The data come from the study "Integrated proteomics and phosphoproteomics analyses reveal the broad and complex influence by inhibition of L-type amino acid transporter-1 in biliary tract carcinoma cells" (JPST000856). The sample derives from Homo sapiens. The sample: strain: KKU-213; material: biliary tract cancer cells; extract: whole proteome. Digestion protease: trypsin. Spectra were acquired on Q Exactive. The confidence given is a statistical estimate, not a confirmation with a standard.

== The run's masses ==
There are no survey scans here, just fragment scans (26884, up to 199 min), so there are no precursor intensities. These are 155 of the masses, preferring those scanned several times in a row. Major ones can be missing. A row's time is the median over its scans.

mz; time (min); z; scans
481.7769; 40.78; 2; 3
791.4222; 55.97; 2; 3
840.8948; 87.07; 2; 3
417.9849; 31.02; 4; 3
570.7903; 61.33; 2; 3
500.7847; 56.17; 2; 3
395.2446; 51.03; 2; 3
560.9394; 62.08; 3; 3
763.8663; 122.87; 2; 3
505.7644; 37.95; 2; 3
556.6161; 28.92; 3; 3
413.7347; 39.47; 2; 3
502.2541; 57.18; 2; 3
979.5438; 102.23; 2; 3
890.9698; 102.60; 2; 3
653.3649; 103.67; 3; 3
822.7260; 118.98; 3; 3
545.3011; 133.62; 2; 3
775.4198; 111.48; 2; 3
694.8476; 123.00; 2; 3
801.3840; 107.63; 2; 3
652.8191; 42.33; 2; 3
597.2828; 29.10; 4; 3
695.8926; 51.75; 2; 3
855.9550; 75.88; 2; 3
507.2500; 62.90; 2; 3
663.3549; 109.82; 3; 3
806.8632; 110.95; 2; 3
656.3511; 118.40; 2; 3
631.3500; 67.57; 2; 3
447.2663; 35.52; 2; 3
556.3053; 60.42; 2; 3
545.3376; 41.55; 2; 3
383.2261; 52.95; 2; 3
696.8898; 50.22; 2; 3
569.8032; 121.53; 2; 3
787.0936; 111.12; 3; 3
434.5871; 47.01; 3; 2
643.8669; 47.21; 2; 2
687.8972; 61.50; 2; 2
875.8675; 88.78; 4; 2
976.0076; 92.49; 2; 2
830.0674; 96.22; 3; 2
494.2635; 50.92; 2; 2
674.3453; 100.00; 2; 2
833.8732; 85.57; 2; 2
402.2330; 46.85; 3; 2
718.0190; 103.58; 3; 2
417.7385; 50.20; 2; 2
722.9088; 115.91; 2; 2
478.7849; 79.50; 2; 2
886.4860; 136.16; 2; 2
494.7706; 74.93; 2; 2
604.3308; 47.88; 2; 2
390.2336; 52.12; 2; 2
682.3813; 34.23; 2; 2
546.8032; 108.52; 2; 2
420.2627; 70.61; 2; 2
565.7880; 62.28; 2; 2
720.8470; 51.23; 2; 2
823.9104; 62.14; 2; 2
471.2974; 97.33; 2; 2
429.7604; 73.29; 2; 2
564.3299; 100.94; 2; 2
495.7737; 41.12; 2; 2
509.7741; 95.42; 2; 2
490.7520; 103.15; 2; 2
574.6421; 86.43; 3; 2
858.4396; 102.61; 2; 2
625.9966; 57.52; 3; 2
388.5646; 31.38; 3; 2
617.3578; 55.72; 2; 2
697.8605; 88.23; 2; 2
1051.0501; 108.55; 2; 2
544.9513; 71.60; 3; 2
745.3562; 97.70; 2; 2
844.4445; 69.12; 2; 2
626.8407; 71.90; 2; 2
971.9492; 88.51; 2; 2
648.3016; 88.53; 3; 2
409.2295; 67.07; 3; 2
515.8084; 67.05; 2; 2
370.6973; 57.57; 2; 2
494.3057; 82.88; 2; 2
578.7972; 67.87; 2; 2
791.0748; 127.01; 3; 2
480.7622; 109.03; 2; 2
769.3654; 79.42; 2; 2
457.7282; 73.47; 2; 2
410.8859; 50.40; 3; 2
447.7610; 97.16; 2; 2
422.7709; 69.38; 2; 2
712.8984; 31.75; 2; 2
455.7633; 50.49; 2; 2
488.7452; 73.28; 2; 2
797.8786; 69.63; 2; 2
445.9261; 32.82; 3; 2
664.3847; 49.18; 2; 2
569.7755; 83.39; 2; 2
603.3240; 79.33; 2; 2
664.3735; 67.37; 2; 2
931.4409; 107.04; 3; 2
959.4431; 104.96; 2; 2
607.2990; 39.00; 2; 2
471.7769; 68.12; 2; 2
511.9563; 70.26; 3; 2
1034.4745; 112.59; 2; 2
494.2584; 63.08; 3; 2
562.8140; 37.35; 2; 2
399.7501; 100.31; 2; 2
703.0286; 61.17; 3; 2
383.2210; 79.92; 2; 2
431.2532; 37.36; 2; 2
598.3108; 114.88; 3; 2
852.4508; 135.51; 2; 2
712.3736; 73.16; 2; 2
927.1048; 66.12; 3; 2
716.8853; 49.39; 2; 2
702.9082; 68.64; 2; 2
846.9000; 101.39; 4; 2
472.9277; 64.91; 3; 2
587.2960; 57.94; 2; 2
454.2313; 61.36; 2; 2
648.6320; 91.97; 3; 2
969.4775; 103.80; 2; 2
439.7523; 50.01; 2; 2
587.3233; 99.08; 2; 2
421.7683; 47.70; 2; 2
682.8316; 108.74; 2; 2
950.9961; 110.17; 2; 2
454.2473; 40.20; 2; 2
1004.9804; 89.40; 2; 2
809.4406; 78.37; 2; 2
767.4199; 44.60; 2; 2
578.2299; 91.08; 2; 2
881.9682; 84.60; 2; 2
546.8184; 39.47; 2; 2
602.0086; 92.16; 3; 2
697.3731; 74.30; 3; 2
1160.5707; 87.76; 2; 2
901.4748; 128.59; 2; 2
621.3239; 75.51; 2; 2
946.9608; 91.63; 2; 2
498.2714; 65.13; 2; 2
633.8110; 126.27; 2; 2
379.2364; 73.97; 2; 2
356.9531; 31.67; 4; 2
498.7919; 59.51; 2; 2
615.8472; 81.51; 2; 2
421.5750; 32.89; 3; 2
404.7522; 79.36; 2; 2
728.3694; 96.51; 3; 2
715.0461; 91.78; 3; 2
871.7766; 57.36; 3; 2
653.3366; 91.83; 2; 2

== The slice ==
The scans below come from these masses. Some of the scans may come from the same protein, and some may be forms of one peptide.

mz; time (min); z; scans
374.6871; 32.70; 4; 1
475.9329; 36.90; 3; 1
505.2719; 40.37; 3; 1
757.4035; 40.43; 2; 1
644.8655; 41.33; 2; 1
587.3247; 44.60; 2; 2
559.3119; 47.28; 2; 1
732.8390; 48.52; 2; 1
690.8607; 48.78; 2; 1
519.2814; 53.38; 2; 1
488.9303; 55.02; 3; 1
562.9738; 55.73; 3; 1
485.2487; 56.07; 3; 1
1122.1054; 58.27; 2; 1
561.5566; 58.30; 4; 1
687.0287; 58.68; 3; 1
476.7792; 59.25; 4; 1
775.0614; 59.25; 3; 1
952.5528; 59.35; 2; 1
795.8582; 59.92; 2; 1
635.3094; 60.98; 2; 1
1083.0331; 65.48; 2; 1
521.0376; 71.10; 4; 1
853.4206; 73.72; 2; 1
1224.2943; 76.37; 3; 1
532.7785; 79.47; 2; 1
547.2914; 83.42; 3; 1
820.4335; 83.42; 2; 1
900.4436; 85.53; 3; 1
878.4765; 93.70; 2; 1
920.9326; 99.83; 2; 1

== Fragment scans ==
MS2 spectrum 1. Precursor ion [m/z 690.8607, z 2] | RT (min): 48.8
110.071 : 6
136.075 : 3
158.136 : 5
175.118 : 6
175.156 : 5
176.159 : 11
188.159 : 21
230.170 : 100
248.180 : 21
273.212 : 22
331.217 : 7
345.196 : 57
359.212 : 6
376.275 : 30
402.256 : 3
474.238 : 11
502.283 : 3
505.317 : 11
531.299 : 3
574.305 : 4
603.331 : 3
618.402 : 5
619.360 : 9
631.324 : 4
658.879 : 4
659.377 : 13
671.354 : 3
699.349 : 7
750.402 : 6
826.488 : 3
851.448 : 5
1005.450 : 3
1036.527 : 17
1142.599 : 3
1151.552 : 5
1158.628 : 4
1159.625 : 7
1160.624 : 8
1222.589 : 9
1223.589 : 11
Annotated peaks:
mz,ion
376.28,y1
505.32,y2
619.36,y3
750.40,y4
851.45,y5
1036.53,y7
345.20,b1
631.32,b4
1005.45,b7
502.28,a3
603.33,a4
230.17,cleaved tag
Peptide candidates:
  (+229.16)-N(+0.98)GQTMNEK(+229.16), probability 99%
Source protein: Protein mono-ADP-ribosyltransferase PARP14 (PARP14, Q460N5)

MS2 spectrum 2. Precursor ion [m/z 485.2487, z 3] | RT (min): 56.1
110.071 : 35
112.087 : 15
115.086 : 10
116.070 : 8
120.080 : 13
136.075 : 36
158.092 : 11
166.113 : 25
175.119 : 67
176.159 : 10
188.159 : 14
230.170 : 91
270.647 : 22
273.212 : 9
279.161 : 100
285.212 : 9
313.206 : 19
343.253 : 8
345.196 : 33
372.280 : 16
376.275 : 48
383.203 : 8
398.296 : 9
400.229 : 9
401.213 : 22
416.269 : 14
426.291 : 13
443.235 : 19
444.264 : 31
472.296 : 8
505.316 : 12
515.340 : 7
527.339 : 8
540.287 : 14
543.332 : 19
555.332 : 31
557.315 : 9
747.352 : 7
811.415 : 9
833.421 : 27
Annotated peaks:
mz,ion
175.12,y1
166.11,y2(2+)
557.32,y4
279.16,y4(2+)
158.09,y1-NH3
443.24,y3-NH3
540.29,y4-NH3
270.65,y4-NH3(2+)
426.29,b2-CH4SO
555.33,b3-CH4SO
833.42,b5-CH4SO
383.20,internal PER
112.09,immonium R-NH3
136.08,immonium Y
230.17,cleaved tag
Peptide candidates:
  (+229.16)-M(+15.99)IEYDPERR, probability 90%
Source protein: H/ACA ribonucleoprotein complex subunit DKC1 (DKC1, O60832)

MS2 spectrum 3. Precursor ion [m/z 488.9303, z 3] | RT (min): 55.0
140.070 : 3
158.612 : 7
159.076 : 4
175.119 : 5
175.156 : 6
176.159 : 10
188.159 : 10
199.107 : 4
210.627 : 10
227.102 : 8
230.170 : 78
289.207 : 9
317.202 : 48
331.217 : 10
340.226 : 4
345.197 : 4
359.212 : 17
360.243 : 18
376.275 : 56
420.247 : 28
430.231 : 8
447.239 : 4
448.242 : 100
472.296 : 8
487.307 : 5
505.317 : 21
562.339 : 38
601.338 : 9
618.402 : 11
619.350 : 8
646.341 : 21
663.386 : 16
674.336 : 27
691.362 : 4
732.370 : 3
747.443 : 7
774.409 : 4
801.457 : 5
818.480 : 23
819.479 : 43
Annotated peaks:
mz,ion
376.28,y1
505.32,y2
562.34,y3
663.39,y4
317.20,b1
448.24,b2
674.34,b4
487.31,y2-H2O
430.23,b2-H2O
289.21,a1
420.25,a2
646.34,a4
159.08,internal TG
199.11,internal PE-CO
227.10,internal PE
230.17,cleaved tag
Peptide candidates:
  (+229.16)-SMPEQTGEK(+229.16), probability 99%
Source protein: Large ribosomal subunit protein eL30 (RPL30, P62888)

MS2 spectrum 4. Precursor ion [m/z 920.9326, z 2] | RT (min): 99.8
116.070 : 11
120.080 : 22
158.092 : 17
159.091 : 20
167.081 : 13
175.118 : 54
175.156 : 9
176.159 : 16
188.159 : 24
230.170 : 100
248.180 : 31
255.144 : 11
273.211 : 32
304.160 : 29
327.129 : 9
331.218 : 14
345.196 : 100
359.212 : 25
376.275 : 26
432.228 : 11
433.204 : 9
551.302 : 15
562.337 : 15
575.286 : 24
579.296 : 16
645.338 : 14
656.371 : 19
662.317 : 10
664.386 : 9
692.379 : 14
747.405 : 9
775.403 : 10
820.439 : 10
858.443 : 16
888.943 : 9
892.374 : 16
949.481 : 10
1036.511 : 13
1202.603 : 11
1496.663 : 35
Annotated peaks:
mz,ion
175.12,y1
304.16,y2
433.20,y3
892.37,y7
1496.66,y12
345.20,b1
432.23,b2
579.30,b3
692.38,b4
820.44,b5
949.48,b6
1036.51,b7
158.09,y1-NH3
551.30,a3
664.39,a4
120.08,immonium F
159.09,immonium W
230.17,cleaved tag
Peptide candidates:
  (+229.16)-N(+0.98)SFLQESWGEEER, probability 99%
Source protein: Galectin-8 (LGALS8, O00214)

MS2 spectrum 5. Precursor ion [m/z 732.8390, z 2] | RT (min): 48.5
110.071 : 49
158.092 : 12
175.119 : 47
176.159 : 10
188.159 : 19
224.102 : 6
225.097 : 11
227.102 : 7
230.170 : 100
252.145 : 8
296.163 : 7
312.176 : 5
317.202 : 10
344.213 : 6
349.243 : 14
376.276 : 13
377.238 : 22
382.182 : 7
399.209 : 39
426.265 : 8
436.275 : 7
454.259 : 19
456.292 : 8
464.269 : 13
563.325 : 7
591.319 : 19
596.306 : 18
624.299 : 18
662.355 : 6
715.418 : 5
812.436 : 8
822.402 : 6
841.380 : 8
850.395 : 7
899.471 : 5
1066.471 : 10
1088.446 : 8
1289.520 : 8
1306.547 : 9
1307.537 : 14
Annotated peaks:
mz,ion
175.12,y1
312.18,y2
399.21,y3
841.38,y7
1088.45,y9
377.24,b1
464.27,b2
624.30,b3
850.40,b5
1066.47,b7
158.09,y1-NH3
382.18,y3-NH3
349.24,a1
436.28,a2
596.31,a3
822.40,a5
225.10,internal SH
227.10,internal PE
110.07,immonium H
230.17,cleaved tag
Peptide candidates:
  (+229.16)-FSC(+57.02)PETDSHR, probability 99%
Source protein: Carnitine O-palmitoyltransferase 1, liver isoform (CPT1A, P50416)

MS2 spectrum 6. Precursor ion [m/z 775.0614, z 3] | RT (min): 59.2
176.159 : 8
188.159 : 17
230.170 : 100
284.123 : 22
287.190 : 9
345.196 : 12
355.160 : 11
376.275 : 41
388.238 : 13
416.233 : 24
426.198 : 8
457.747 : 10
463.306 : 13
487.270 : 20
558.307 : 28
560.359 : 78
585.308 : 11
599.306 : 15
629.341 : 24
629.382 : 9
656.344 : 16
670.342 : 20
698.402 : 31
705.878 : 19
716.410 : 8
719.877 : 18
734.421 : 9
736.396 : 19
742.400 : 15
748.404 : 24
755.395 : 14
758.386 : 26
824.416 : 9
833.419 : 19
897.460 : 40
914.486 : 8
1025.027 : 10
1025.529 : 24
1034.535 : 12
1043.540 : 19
Annotated peaks:
mz,ion
376.28,y1
463.31,y2
560.36,y3
287.19,b1
416.23,b2
487.27,b3
558.31,b4
629.34,b5
758.39,b6
914.49,b7
457.75,b7(2+)
599.31,b10(2+)
670.34,b12(2+)
719.88,b13(2+)
755.40,b14(2+)
629.38,y4-H3PO4
716.41,y5-H3PO4
897.46,b7-NH3
833.42,b16-H3PO4(2+)
388.24,a2
742.40,precursor-H3PO4(3+)
284.12,internal PGE
355.16,internal PGEA
426.20,internal PGEAA
230.17,cleaved tag
Peptide candidates:
  (+229.16)-GEAAAERPGEAAVASS(+79.97)PSK(+229.16), probability 95%
Source protein: Myristoylated alanine-rich C-kinase substrate (MARCKS, P29966)

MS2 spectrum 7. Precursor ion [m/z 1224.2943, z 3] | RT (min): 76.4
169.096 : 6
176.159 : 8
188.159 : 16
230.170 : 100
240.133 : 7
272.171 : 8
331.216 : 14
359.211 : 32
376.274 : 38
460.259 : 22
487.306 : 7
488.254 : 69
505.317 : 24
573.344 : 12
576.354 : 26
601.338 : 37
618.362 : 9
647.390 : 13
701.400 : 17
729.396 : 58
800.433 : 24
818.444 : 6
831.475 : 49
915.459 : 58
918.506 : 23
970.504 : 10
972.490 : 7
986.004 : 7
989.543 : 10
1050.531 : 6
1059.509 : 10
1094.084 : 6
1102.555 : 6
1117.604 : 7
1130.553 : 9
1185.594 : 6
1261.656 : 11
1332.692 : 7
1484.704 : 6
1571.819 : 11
Annotated peaks:
mz,ion
376.27,y1
505.32,y2
576.35,y3
647.39,y4
831.48,y6
918.51,y7
989.54,y8
1117.60,y10
1261.66,y12
1332.69,y13
1571.82,y16
1094.08,y19(2+)
359.21,b1
488.25,b2
601.34,b3
729.40,b4
800.43,b5
915.46,b6
1059.51,b8
1130.55,b9
1484.70,b13
986.00,b15(2+)
1050.53,b16(2+)
487.31,y2-H2O
331.22,a1
460.26,a2
573.34,a3
701.40,a4
1102.56,a9
169.10,internal AP
240.13,internal APA
230.17,cleaved tag
Peptide candidates:
  (+229.16)-EELQAN(+0.98)GSAPAADK(+229.16)EEPAAAGSGAASPSAAEK(+229.16), probability 99%
Source protein: Myristoylated alanine-rich C-kinase substrate (MARCKS, P29966)

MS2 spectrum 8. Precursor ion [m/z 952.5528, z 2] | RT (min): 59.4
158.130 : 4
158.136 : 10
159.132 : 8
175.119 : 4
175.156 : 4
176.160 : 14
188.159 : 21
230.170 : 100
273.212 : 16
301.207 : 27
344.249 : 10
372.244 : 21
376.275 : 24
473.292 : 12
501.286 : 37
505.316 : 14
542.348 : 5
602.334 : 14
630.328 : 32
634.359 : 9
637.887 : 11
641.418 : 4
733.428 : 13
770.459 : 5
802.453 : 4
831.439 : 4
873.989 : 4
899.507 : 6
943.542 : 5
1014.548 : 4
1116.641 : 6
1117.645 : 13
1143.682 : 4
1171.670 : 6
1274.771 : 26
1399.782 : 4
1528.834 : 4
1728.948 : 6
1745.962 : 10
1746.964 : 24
Annotated peaks:
mz,ion
376.28,y1
505.32,y2
634.36,y3
733.43,y4
1274.77,y7
637.89,y7(2+)
802.45,y10(2+)
301.21,b1
372.24,b2
501.29,b3
630.33,b4
1171.67,b7
1399.78,b9
1528.83,b10
273.21,a1
344.25,a2
473.29,a3
602.33,a4
1143.68,a7
943.54,precursor-H2O(2+)
542.35,internal PSK(+229.16)
641.42,internal PSK(+229.16)V
770.46,internal PSK(+229.16)VE
899.51,internal PSK(+229.16)VEE
230.17,cleaved tag
Peptide candidates:
  (+229.16)-AAEEPSK(+229.16)VEEK(+229.16), probability 99%
Source protein: Myristoylated alanine-rich C-kinase substrate (MARCKS, P29966)

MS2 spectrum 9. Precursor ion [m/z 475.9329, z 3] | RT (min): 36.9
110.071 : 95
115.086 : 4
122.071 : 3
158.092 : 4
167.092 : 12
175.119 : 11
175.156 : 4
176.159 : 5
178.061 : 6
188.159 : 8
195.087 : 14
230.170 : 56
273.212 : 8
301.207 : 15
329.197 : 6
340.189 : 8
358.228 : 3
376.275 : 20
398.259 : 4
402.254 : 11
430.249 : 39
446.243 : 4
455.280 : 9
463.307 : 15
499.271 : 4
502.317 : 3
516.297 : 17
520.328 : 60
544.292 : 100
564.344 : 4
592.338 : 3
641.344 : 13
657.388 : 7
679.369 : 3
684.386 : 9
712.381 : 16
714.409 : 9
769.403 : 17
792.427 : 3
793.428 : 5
Annotated peaks:
mz,ion
376.28,y1
463.31,y2
520.33,y3
657.39,y4
329.20,y4(2+)
714.41,y5
301.21,b1
430.25,b2
544.29,b3
641.34,b4
712.38,b5
769.40,b6
502.32,y3-H2O
273.21,a1
402.25,a2
516.30,a3
684.39,a5
167.09,internal GH-CO
195.09,internal GH
110.07,immonium H
230.17,cleaved tag
Peptide candidates:
  (+229.16)-AENPAGHGSK(+229.16), probability 99%
Source protein: Polymerase delta-interacting protein 2 (POLDIP2, Q9Y2S7)

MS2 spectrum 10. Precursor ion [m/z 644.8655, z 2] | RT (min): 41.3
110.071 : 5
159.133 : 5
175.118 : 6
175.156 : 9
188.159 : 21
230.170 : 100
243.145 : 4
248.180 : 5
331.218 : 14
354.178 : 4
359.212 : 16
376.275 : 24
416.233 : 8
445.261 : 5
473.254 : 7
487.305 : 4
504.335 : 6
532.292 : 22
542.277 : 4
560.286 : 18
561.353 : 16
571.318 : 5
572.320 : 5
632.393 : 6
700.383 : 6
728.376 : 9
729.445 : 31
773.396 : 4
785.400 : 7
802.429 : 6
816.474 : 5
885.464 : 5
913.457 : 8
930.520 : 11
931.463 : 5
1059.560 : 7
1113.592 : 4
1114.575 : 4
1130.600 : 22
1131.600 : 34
Annotated peaks:
mz,ion
376.28,y1
504.34,y2
561.35,y3
632.39,y4
729.45,y5
816.47,y6
930.52,y8
359.21,b1
416.23,b2
473.25,b3
560.29,b4
728.38,b6
785.40,b7
913.46,b8
487.31,y2-NH3
542.28,b4-H2O
331.22,a1
445.26,a3
532.29,a4
700.38,a6
885.46,a8
354.18,internal PAGQ
230.17,cleaved tag
Peptide candidates:
  (+229.16)-EGGSPAGQK(+229.16), probability 99%
Source protein: Protein mono-ADP-ribosyltransferase PARP14 (PARP14, Q460N5)

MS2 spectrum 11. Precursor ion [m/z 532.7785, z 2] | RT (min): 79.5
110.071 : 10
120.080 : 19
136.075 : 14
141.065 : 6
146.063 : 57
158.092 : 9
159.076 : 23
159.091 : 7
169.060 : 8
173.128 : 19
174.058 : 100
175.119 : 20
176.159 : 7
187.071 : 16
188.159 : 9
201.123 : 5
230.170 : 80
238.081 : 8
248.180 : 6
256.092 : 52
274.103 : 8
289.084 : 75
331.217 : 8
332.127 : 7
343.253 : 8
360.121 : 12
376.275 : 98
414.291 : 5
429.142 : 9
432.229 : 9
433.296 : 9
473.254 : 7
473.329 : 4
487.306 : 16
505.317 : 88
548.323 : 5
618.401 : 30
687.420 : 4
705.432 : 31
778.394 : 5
Annotated peaks:
mz,ion
376.28,y1
505.32,y2
618.40,y3
705.43,y4
174.06,b1
289.08,b2
360.12,b3
487.31,y2-H2O
687.42,y4-H2O
429.14,b4-H2O
146.06,a1
332.13,a3
141.07,internal AS-H2O
159.08,internal AS
173.13,internal SL-CO
187.07,internal DA
201.12,internal SL
256.09,internal DAS-H2O
274.10,internal DAS
230.17,cleaved tag
Peptide candidates:
  (+42.01)-MDASLEK(+229.16), probability 99%
Source protein: Pyridoxal-dependent decarboxylase domain-containing protein 1 (PDXDC1, Q6P996) (or a close relative)

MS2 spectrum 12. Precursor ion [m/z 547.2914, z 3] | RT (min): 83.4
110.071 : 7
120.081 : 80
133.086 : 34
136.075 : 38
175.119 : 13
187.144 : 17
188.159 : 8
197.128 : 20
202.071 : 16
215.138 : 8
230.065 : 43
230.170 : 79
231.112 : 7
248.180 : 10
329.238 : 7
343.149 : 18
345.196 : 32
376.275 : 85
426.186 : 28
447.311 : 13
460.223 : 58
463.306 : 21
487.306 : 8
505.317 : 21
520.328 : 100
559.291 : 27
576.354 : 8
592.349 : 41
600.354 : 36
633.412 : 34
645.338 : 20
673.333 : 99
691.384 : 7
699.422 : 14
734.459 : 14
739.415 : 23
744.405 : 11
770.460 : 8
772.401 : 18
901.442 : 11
Annotated peaks:
mz,ion
376.28,y1
505.32,y2
592.35,y3
739.42,y4
345.20,b1
460.22,b2
559.29,b3
673.33,b4
772.40,b5
901.44,b6
487.31,y2-H2O
645.34,a4
744.41,a5
120.08,immonium F
230.17,cleaved tag
Peptide candidates:
  (+229.16)-N(+0.98)DVNVEFSEK(+229.16), probability 99%
Source protein: Protein SGT1 homolog (SUGT1, Q9Y2Z0)

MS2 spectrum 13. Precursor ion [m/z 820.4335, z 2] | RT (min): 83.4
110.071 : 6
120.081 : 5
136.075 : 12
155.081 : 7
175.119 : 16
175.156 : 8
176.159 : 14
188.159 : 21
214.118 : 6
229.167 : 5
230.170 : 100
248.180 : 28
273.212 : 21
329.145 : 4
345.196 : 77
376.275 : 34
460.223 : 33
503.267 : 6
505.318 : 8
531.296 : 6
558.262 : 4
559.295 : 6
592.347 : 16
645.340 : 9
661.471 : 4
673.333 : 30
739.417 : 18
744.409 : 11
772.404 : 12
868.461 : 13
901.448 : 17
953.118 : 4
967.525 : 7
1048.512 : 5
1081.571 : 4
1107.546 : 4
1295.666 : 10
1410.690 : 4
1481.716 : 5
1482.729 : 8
The same neutral mass as scan 12, at another charge and at about the same time. Shared peaks include that scan's b3, b4, b5, b6, y1, y2, y3 and y4.
Annotated peaks:
mz,ion
376.28,y1
505.32,y2
592.35,y3
739.42,y4
868.46,y5
967.53,y6
1081.57,y7
1295.67,y9
345.20,b1
460.22,b2
559.30,b3
673.33,b4
772.40,b5
901.45,b6
1048.51,b7
531.30,a3
645.34,a4
744.41,a5
214.12,internal VN
329.15,internal DVN
120.08,immonium F
230.17,cleaved tag
Peptide candidates:
  (+229.16)-N(+0.98)DVNVEFSEK(+229.16), probability 99%
Source protein: Protein SGT1 homolog (SUGT1, Q9Y2Z0)

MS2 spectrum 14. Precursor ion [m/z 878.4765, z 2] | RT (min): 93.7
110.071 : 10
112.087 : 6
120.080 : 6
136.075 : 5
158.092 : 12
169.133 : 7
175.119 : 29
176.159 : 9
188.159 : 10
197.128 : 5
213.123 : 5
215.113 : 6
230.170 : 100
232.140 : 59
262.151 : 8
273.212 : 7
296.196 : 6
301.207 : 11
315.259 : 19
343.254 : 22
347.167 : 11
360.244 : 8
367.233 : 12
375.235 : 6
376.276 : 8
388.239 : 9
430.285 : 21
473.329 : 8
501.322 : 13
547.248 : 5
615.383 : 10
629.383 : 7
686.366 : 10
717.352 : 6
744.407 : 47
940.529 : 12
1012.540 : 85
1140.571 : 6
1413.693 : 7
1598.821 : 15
Annotated peaks:
mz,ion
175.12,y1
232.14,y2
347.17,y3
547.25,y5
717.35,y7
1012.54,y10
1413.69,y14
343.25,b1
430.29,b2
501.32,b3
629.38,b4
744.41,b5
940.53,b7
158.09,y1-NH3
215.11,y2-NH3
315.26,a1
473.33,a3
169.13,internal PV-CO
197.13,internal PV
296.20,internal PVV
367.23,internal PVVA
112.09,immonium R-NH3
230.17,cleaved tag
Peptide candidates:
  (+229.16)-LSAQDPVVAVAEDGR, probability 99%
Source protein: Solute carrier family 38 member 10 (SLC38A10, Q9HBR0)

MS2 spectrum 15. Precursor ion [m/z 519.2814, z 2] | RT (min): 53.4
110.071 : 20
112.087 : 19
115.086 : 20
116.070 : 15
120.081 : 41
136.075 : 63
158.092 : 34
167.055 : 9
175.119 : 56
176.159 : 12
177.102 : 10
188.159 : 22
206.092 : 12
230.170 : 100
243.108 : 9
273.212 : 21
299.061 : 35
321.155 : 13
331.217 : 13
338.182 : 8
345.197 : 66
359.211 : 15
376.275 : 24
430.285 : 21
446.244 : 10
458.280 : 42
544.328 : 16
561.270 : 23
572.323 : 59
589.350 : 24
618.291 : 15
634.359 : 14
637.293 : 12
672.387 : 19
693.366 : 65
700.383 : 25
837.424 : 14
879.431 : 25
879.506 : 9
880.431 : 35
Annotated peaks: -
Peptide candidates: none found

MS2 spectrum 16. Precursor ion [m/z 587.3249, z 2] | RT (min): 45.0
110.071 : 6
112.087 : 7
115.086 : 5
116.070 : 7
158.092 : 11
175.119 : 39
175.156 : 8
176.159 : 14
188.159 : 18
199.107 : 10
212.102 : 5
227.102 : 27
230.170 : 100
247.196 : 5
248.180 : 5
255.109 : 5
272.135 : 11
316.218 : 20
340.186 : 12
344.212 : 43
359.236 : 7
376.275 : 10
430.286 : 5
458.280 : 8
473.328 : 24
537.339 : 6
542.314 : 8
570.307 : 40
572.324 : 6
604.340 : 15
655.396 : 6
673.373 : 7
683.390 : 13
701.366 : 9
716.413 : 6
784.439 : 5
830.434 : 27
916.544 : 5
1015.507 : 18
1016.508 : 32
Annotated peaks:
mz,ion
175.12,y1
604.34,y5
830.43,y7
344.21,b1
570.31,b3
683.39,b4
784.44,b5
158.09,y1-NH3
272.14,y2-NH3
316.22,a1
542.31,a3
655.40,a4
340.19,internal PEI
112.09,immonium R-NH3
230.17,cleaved tag
Peptide candidates:
  (+229.16)-NPEITTNR, probability 99%
Source protein: Actin nucleation-promoting factor WASL (WASL, O00401)

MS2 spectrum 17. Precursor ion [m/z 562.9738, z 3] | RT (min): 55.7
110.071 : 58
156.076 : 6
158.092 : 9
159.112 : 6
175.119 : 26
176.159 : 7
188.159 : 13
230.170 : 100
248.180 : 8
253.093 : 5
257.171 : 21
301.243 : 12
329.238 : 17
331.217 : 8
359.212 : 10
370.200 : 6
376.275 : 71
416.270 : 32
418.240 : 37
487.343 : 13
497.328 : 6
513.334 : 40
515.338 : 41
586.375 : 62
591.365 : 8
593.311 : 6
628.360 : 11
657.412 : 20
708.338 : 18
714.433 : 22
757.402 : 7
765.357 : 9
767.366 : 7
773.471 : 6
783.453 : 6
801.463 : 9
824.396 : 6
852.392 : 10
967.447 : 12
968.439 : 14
Annotated peaks:
mz,ion
376.28,y1
513.33,y2
257.17,y2(2+)
628.36,y3
757.40,y4
329.24,b1
416.27,b2
515.34,b3
586.38,b4
657.41,b5
714.43,b6
801.46,b7
370.20,y4-H2O(2+)
497.33,b3-H2O
783.45,b7-H2O
301.24,a1
487.34,a3
773.47,a7
253.09,internal DH
110.07,immonium H
230.17,cleaved tag
Peptide candidates:
  (+229.16)-VSVAAGSEEDHK(+229.16), probability 99%
Source protein: DNA-directed RNA polymerase I subunit RPA49 (POLR1E, Q9GZS1)

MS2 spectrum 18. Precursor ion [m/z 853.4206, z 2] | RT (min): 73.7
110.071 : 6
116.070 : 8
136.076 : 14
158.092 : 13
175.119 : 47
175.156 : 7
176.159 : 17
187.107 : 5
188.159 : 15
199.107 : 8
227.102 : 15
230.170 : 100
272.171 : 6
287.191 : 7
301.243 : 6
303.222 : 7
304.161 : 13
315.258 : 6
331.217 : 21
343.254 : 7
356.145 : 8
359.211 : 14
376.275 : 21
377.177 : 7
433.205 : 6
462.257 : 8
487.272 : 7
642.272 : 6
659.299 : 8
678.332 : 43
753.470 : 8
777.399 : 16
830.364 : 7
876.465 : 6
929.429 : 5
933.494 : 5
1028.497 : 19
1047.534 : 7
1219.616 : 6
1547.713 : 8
Annotated peaks:
mz,ion
175.12,y1
304.16,y2
433.21,y3
659.30,y5
830.36,y7
929.43,y8
1028.50,y9
331.22,b1
462.26,b2
678.33,b4
777.40,b5
876.47,b6
933.49,b7
1047.53,b8
158.09,y1-NH3
642.27,y5-NH3
303.22,a1
199.11,internal PE-CO
227.10,internal PE
356.15,internal PEE
230.17,cleaved tag
Peptide candidates:
  (+229.16)-TMTDVVGNPEEER, probability 99%
Source protein: SWI/SNF-related matrix-associated actin-dependent regulator of chromatin subfamily D member 1 (SMARCD1, Q96GM5)

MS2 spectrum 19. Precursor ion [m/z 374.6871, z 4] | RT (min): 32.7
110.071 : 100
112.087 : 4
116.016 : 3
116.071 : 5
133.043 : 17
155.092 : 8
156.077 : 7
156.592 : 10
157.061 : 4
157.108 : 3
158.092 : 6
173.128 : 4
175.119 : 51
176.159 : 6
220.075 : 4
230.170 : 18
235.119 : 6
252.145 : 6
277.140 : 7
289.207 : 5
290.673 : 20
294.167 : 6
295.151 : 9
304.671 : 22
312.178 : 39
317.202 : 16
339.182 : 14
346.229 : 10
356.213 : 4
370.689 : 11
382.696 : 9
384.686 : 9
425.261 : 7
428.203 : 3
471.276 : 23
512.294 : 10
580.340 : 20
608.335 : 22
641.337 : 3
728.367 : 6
Annotated peaks:
mz,ion
175.12,y1
312.18,y2
156.59,y2(2+)
425.26,y3
512.29,y4
641.34,y5
728.37,y6
317.20,b1
471.28,b3
608.34,b4
304.67,b4(2+)
384.69,b5(2+)
428.20,b6(2+)
157.11,y1-H2O
158.09,y1-NH3
294.17,y2-H2O
295.15,y2-NH3
356.21,b2-H2O
289.21,a1
346.23,a2
580.34,a4
235.12,internal PH
110.07,immonium H
112.09,immonium R-NH3
133.04,immonium C(cam)
230.17,cleaved tag
Peptide candidates:
  (+229.16)-SGPHC(+57.02)SESIHR, probability 99%
Source protein: Lysosomal Pro-X carboxypeptidase (PRCP, P42785)

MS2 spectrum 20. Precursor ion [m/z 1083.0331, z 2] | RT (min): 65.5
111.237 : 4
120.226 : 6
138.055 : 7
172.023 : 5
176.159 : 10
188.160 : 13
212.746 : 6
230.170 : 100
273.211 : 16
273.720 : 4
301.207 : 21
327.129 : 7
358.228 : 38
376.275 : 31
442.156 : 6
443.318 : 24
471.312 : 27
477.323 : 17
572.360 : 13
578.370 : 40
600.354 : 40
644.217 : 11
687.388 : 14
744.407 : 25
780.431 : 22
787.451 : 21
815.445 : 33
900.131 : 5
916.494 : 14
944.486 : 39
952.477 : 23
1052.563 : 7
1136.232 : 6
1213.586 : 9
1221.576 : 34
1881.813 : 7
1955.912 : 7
Annotated peaks:
mz,ion
376.28,y1
477.32,y2
578.37,y3
780.43,y5
952.48,y7
1221.58,y10
301.21,b1
358.23,b2
471.31,b3
600.35,b4
687.39,b5
744.41,b6
815.45,b7
944.49,b8
1213.59,b11
273.21,a1
443.32,a3
572.36,a4
787.45,a7
916.49,a8
327.13,internal PGDG
442.16,internal PGDGD
230.17,cleaved tag
Peptide candidates:
  (+229.16)-AGLESGAEPGDGDSDTTK(+229.16), probability 99%
Source protein: H/ACA ribonucleoprotein complex subunit DKC1 (DKC1, O60832)

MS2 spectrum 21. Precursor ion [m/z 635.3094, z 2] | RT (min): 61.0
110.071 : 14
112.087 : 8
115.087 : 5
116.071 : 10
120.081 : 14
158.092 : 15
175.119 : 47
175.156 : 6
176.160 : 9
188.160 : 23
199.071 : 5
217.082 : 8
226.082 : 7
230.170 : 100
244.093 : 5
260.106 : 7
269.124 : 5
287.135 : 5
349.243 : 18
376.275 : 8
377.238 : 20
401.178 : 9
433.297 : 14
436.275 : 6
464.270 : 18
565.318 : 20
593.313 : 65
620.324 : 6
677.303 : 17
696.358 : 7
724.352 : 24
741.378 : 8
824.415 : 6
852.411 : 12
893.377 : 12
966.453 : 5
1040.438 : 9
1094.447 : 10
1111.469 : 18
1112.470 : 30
Annotated peaks:
mz,ion
175.12,y1
677.30,y5
893.38,y7
377.24,b1
464.27,b2
593.31,b3
724.35,b4
852.41,b5
966.45,b6
158.09,y1-NH3
287.14,y2-NH3
401.18,y3-NH3
349.24,a1
436.28,a2
565.32,a3
696.36,a4
824.42,a5
199.07,internal SE-H2O
217.08,internal SE
226.08,internal NE-H2O
244.09,internal NE
260.11,internal MQ
112.09,immonium R-NH3
120.08,immonium F
230.17,cleaved tag
Peptide candidates:
  (+229.16)-FSEMQNER, probability 99%
Source protein: Poly(A) RNA polymerase, mitochondrial (MTPAP, Q9NVV4)

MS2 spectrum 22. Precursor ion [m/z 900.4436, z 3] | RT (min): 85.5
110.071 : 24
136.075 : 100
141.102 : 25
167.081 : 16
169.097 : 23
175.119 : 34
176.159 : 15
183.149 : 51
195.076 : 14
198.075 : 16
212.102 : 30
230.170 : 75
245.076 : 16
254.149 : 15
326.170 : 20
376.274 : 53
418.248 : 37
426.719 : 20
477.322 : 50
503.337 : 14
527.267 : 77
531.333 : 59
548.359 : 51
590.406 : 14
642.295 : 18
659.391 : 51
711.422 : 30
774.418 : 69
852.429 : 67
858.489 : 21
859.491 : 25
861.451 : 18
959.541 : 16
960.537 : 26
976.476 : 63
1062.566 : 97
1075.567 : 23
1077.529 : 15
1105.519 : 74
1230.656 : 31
Annotated peaks:
mz,ion
175.12,y1
527.27,y4
642.30,y5
852.43,y7
426.72,y7(2+)
1062.57,y9
1230.66,y11
418.25,b2
531.33,b3
659.39,b4
774.42,b5
861.45,b6
976.48,b7
1105.52,b8
503.34,a3
1077.53,a8
141.10,internal PA-CO
169.10,internal PA
212.10,internal NP
245.08,internal DE
326.17,internal PLD
110.07,immonium H
136.08,immonium Y
230.17,cleaved tag
Peptide candidates:
  (+229.16)-STLQDSDEYSNPAPLPLDQHSR, probability 99%
Source protein: Leupaxin (LPXN, O60711)

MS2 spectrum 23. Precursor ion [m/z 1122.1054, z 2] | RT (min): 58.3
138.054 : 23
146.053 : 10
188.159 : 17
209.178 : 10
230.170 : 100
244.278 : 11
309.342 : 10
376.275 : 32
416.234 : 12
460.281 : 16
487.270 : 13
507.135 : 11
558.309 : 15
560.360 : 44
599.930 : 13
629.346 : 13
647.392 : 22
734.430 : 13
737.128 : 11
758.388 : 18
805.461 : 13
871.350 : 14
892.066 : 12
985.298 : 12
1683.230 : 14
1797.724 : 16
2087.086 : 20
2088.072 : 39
Against scan 6, the neutral mass is about 79.97 Da lighter. Shared peaks include that scan's b2, b3, b4, b5, b6, y1 and y3.
Annotated peaks:
mz,ion
376.28,y1
560.36,y3
647.39,y4
734.43,y5
805.46,y6
416.23,b2
487.27,b3
558.31,b4
629.35,b5
758.39,b6
230.17,cleaved tag
Peptide candidates:
  (+229.16)-GEAAAERPGEAAVASSPSK(+229.16), probability 99%
Source protein: Myristoylated alanine-rich C-kinase substrate (MARCKS, P29966)

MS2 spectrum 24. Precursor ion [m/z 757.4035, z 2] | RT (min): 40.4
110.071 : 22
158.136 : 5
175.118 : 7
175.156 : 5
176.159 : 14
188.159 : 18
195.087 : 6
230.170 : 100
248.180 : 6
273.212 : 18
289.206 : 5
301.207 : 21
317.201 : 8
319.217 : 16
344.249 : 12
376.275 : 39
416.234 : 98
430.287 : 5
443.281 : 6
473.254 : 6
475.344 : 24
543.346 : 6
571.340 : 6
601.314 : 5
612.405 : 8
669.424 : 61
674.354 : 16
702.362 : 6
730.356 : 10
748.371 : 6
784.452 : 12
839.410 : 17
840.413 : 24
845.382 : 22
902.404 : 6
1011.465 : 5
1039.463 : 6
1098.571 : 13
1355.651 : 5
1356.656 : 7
Annotated peaks:
mz,ion
376.28,y1
475.34,y2
612.41,y3
669.42,y4
784.45,y5
1098.57,y8
301.21,b1
416.23,b2
473.25,b3
601.31,b4
730.36,b5
845.38,b6
902.40,b7
1039.46,b8
273.21,a1
702.36,a5
1011.47,a8
195.09,internal GH
110.07,immonium H
230.17,cleaved tag
Peptide candidates:
  (+229.16)-AN(+0.98)GQEN(+0.98)GHVK(+229.16), probability 99%
Source protein: Myristoylated alanine-rich C-kinase substrate (MARCKS, P29966) (or a close relative)

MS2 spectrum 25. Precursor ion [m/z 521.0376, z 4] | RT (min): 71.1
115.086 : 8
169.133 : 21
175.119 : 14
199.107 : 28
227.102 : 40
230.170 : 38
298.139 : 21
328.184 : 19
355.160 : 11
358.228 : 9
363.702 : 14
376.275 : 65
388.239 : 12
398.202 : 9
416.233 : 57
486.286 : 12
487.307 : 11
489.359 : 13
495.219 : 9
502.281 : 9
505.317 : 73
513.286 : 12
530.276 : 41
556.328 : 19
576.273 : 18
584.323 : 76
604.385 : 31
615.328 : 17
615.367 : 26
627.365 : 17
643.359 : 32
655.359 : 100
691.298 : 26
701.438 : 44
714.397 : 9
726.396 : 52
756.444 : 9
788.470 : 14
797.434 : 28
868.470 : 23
Annotated peaks:
mz,ion
376.28,y1
505.32,y2
604.39,y3
701.44,y4
788.47,y5
416.23,b2
513.29,b3
584.32,b4
655.36,b5
726.40,b6
797.43,b7
868.47,b8
487.31,y2-H2O
388.24,a2
556.33,a4
627.37,a5
199.11,internal EP-CO
227.10,internal EP
298.14,internal EPA
355.16,internal PEAG
230.17,cleaved tag
Peptide candidates:
  (+229.16)-GEPAAAAAPEAGASPVEK(+229.16), probability 99%
Source protein: Myristoylated alanine-rich C-kinase substrate (MARCKS, P29966)

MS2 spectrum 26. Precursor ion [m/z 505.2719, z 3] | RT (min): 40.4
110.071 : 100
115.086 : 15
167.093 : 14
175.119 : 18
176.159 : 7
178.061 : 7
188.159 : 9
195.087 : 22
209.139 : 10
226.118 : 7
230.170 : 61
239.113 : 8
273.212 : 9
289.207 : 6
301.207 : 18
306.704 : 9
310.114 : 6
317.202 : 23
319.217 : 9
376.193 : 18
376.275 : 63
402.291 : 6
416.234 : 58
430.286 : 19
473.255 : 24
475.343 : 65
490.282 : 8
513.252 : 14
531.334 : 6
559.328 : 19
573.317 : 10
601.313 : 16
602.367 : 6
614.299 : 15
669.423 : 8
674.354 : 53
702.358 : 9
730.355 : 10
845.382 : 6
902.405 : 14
Same neutral mass as scan 24, at another charge and at about the same time. Shared peaks include scan 24's b3, b4, b5, b6, b7, y1, y2 and y4.
Annotated peaks:
mz,ion
376.28,y1
475.34,y2
306.70,y3(2+)
669.42,y4
301.21,b1
416.23,b2
473.26,b3
601.31,b4
730.36,b5
845.38,b6
902.41,b7
273.21,a1
573.32,a4
702.36,a5
167.09,internal GH-CO
195.09,internal GH
310.11,internal N(+0.98)GH
110.07,immonium H
230.17,cleaved tag
Peptide candidates:
  (+229.16)-AN(+0.98)GQEN(+0.98)GHVK(+229.16), probability 99%
Source protein: Myristoylated alanine-rich C-kinase substrate (MARCKS, P29966) (or a close relative)

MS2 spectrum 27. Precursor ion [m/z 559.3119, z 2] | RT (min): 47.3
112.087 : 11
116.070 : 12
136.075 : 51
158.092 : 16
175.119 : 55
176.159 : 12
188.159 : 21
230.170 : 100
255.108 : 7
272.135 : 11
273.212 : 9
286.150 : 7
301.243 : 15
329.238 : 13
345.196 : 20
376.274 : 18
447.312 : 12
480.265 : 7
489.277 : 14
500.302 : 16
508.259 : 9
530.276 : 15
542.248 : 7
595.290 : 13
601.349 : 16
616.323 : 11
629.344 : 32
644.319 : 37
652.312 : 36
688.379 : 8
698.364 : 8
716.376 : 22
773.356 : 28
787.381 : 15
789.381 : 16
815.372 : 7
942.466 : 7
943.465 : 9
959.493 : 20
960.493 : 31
Annotated peaks:
mz,ion
175.12,y1
489.28,y4
789.38,y7
329.24,b1
500.30,b3
629.34,b4
716.38,b5
158.09,y1-NH3
272.14,y2-NH3
698.36,b5-H2O
301.24,a1
601.35,a4
688.38,a5
112.09,immonium R-NH3
230.17,cleaved tag
Peptide candidates:
  (+229.16)-VGNESLNR, probability 99%
Source protein: DNA-directed RNA polymerase I subunit RPA49 (POLR1E, Q9GZS1)
Likely interfering peptide: (+229.16)-DYSGYQR, 2+, precursor 559.28. Ions: b2 508.26, b3 595.29, b4 652.31, y6 773.36, b5 815.37

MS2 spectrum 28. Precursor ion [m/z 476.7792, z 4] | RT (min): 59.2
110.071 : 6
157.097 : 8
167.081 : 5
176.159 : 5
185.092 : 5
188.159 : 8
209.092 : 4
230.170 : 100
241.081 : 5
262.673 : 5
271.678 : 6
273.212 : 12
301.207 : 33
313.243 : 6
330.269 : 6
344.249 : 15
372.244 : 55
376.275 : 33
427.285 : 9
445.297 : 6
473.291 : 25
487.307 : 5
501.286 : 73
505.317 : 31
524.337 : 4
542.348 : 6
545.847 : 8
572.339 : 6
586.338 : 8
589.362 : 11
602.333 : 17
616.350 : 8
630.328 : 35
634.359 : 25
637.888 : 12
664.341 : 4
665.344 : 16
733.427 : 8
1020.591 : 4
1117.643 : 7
The same neutral mass as scan 8, in a different charge state and at about the same time. The peaks in common include scan 8's b2, b3, b4, y1, y2, y3, y4 and y7(2+).
Annotated peaks:
mz,ion
376.28,y1
505.32,y2
634.36,y3
733.43,y4
545.85,y5(2+)
589.36,y6(2+)
637.89,y7(2+)
301.21,b1
372.24,b2
501.29,b3
630.33,b4
586.34,b7(2+)
487.31,y2-H2O
616.35,y3-H2O
273.21,a1
344.25,a2
473.29,a3
602.33,a4
157.10,internal PS-CO
167.08,internal PS-H2O
185.09,internal PS
427.29,internal SK(+229.16)-H2O
445.30,internal SK(+229.16)
524.34,internal PSK(+229.16)-H2O
542.35,internal PSK(+229.16)
230.17,cleaved tag
Peptide candidates:
  (+229.16)-AAEEPSK(+229.16)VEEK(+229.16), probability 99%
Source protein: Myristoylated alanine-rich C-kinase substrate (MARCKS, P29966)

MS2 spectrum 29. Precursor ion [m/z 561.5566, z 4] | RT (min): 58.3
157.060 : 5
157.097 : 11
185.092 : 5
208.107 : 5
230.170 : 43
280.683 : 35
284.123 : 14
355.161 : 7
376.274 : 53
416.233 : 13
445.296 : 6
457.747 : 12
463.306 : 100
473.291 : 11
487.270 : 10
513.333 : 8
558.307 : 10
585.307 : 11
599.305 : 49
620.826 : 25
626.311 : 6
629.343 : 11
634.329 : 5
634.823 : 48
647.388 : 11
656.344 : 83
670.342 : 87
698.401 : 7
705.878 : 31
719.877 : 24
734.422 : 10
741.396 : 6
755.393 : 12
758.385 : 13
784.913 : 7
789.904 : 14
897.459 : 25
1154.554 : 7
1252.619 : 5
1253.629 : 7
The same neutral mass as scan 23, at another charge and at about the same time. Recurring here: that scan's b2, b3, b4, b5, b6, y1, y4 and y5.
Annotated peaks:
mz,ion
376.27,y1
463.31,y2
280.68,y3(2+)
647.39,y4
734.42,y5
416.23,b2
487.27,b3
558.31,b4
629.34,b5
758.39,b6
457.75,b7(2+)
599.31,b10(2+)
634.82,b11(2+)
670.34,b12(2+)
719.88,b13(2+)
755.39,b14(2+)
445.30,y2-H2O
897.46,b7-NH3
626.31,b11-NH3(2+)
789.90,b15-H2O(2+)
157.10,internal SP-CO
185.09,internal SP
284.12,internal PGE
355.16,internal PGEA
230.17,cleaved tag
Peptide candidates:
  (+229.16)-GEAAAERPGEAAVASSPSK(+229.16), probability 99%
Source protein: Myristoylated alanine-rich C-kinase substrate (MARCKS, P29966)

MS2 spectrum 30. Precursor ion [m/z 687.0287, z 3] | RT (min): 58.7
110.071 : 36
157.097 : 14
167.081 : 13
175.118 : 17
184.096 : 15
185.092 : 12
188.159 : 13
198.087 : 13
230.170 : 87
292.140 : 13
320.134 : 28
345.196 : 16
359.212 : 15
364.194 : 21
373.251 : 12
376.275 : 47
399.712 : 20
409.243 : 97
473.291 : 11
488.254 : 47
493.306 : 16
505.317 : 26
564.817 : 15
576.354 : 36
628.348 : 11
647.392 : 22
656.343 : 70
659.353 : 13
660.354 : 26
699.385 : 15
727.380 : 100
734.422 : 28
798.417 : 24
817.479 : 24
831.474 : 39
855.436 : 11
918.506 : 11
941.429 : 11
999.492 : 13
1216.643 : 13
Compared with scan 7, this peptide measures about 1611.80 Da lighter. Recurring here: scan 7's b1, b2, y1, y2, y3, y4, y6 and y7.
Annotated peaks:
mz,ion
376.28,y1
505.32,y2
576.35,y3
647.39,y4
734.42,y5
831.47,y6
918.51,y7
359.21,b1
488.25,b2
656.34,b4
727.38,b5
798.42,b6
855.44,b7
999.49,b9
628.35,a4
699.39,a5
157.10,internal SP-CO
167.08,internal SP-H2O
185.09,internal SP
230.17,cleaved tag
Peptide candidates:
  (+229.16)-EEPAAAGSGAASPSAAEK(+229.16), probability 99%
Source protein: Myristoylated alanine-rich C-kinase substrate (MARCKS, P29966)

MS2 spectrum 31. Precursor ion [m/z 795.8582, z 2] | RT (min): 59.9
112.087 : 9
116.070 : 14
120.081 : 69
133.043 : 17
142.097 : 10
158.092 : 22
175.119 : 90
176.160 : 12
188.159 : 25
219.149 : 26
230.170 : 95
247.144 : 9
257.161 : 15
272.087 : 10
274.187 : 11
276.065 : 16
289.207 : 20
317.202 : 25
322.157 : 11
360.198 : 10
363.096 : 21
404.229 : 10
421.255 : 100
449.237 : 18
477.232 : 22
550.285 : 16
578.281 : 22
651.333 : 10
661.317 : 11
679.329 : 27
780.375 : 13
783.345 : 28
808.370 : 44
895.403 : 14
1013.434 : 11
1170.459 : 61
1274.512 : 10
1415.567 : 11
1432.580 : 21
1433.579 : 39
Annotated peaks:
mz,ion
175.12,y1
274.19,y2
421.26,y3
783.35,y6
1013.43,y8
1274.51,y10
317.20,b1
477.23,b2
578.28,b3
679.33,b4
808.37,b5
895.40,b6
1170.46,b8
158.09,y1-NH3
257.16,y2-NH3
404.23,y3-NH3
661.32,b4-H2O
289.21,a1
449.24,a2
550.29,a3
651.33,a4
780.38,a5
219.15,internal FV-CO
247.14,internal FV
276.07,internal C(+57.02)D
363.10,internal SC(+57.02)D
112.09,immonium R-NH3
120.08,immonium F
133.04,immonium C(cam)
230.17,cleaved tag
Peptide candidates:
  (+229.16)-SC(+57.02)TTESC(+57.02)DFVR, probability 99%
Source protein: Carnitine O-palmitoyltransferase 1, liver isoform (CPT1A, P50416)

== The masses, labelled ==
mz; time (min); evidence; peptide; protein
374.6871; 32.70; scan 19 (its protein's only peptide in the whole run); (+229.16)-SGPHC(+57.02)SESIHR; PRCP (rests on one peptide)
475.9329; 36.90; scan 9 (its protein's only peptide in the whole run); (+229.16)-AENPAGHGSK(+229.16); POLDIP2 (rests on one peptide)
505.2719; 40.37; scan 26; (+229.16)-AN(+0.98)GQEN(+0.98)GHVK(+229.16); MARCKS (or a close relative)
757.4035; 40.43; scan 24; (+229.16)-AN(+0.98)GQEN(+0.98)GHVK(+229.16); MARCKS (or a close relative)
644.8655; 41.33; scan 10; (+229.16)-EGGSPAGQK(+229.16); PARP14
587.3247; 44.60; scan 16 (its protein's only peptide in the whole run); (+229.16)-NPEITTNR; WASL (rests on one peptide)
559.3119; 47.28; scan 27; (+229.16)-VGNESLNR; POLR1E
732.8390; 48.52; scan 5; (+229.16)-FSC(+57.02)PETDSHR; CPT1A
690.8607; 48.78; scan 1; (+229.16)-N(+0.98)GQTMNEK(+229.16); PARP14
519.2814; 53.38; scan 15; no label; -
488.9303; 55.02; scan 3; (+229.16)-SMPEQTGEK(+229.16); RPL30
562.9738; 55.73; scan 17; (+229.16)-VSVAAGSEEDHK(+229.16); POLR1E
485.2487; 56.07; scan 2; (+229.16)-M(+15.99)IEYDPERR; DKC1
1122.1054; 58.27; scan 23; (+229.16)-GEAAAERPGEAAVASSPSK(+229.16); MARCKS
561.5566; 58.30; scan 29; (+229.16)-GEAAAERPGEAAVASSPSK(+229.16); MARCKS
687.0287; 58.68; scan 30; (+229.16)-EEPAAAGSGAASPSAAEK(+229.16); MARCKS
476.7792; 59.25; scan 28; (+229.16)-AAEEPSK(+229.16)VEEK(+229.16); MARCKS
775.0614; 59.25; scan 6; (+229.16)-GEAAAERPGEAAVASS(+79.97)PSK(+229.16); MARCKS
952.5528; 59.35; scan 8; (+229.16)-AAEEPSK(+229.16)VEEK(+229.16); MARCKS
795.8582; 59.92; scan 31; (+229.16)-SC(+57.02)TTESC(+57.02)DFVR; CPT1A
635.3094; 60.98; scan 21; (+229.16)-FSEMQNER; MTPAP
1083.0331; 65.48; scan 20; (+229.16)-AGLESGAEPGDGDSDTTK(+229.16); DKC1
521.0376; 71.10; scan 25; (+229.16)-GEPAAAAAPEAGASPVEK(+229.16); MARCKS
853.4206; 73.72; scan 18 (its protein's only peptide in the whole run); (+229.16)-TMTDVVGNPEEER; SMARCD1 (rests on one peptide)
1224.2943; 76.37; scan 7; (+229.16)-EELQAN(+0.98)GSAPAADK(+229.16)EEPAAAGSGAASPSAAEK(+229.16); MARCKS
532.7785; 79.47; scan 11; (+42.01)-MDASLEK(+229.16); PDXDC1 (or a close relative)
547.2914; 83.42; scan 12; (+229.16)-N(+0.98)DVNVEFSEK(+229.16); SUGT1
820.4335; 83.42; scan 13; (+229.16)-N(+0.98)DVNVEFSEK(+229.16); SUGT1
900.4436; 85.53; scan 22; (+229.16)-STLQDSDEYSNPAPLPLDQHSR; LPXN
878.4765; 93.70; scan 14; (+229.16)-LSAQDPVVAVAEDGR; SLC38A10
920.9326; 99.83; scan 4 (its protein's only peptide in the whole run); (+229.16)-N(+0.98)SFLQESWGEEER; LGALS8 (rests on one peptide)

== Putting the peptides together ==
- Scans 1 and 10: 2 peptides of Protein mono-ADP-ribosyltransferase PARP14 (PARP14, Q460N5). These scans cover residues 783-791 and 1671-1678 of its 1801 residues.
- Scans 2 and 20: 2 peptides of H/ACA ribonucleoprotein complex subunit DKC1 (DKC1, O60832). These scans cover residues 204-212 and 481-498 of its 514 residues.
- Scans 5 and 31: 2 peptides of Carnitine O-palmitoyltransferase 1, liver isoform (CPT1A, P50416). These scans cover residues 607-617 and 740-749 of its 773 residues.
- Scans 6, 7, 8, 23, 24, 25, 26, 28, 29 and 30: 6 peptides of Myristoylated alanine-rich C-kinase substrate (MARCKS, P29966). These scans cover residues 12-40, 56-105 and 257-267 of its 332 residues. 1 of the peptides could also come from a close relative.
- Scans 17 and 27: 2 peptides of DNA-directed RNA polymerase I subunit RPA49 (POLR1E, Q9GZS1). These scans cover residues 159-166 and 384-395 of its 419 residues.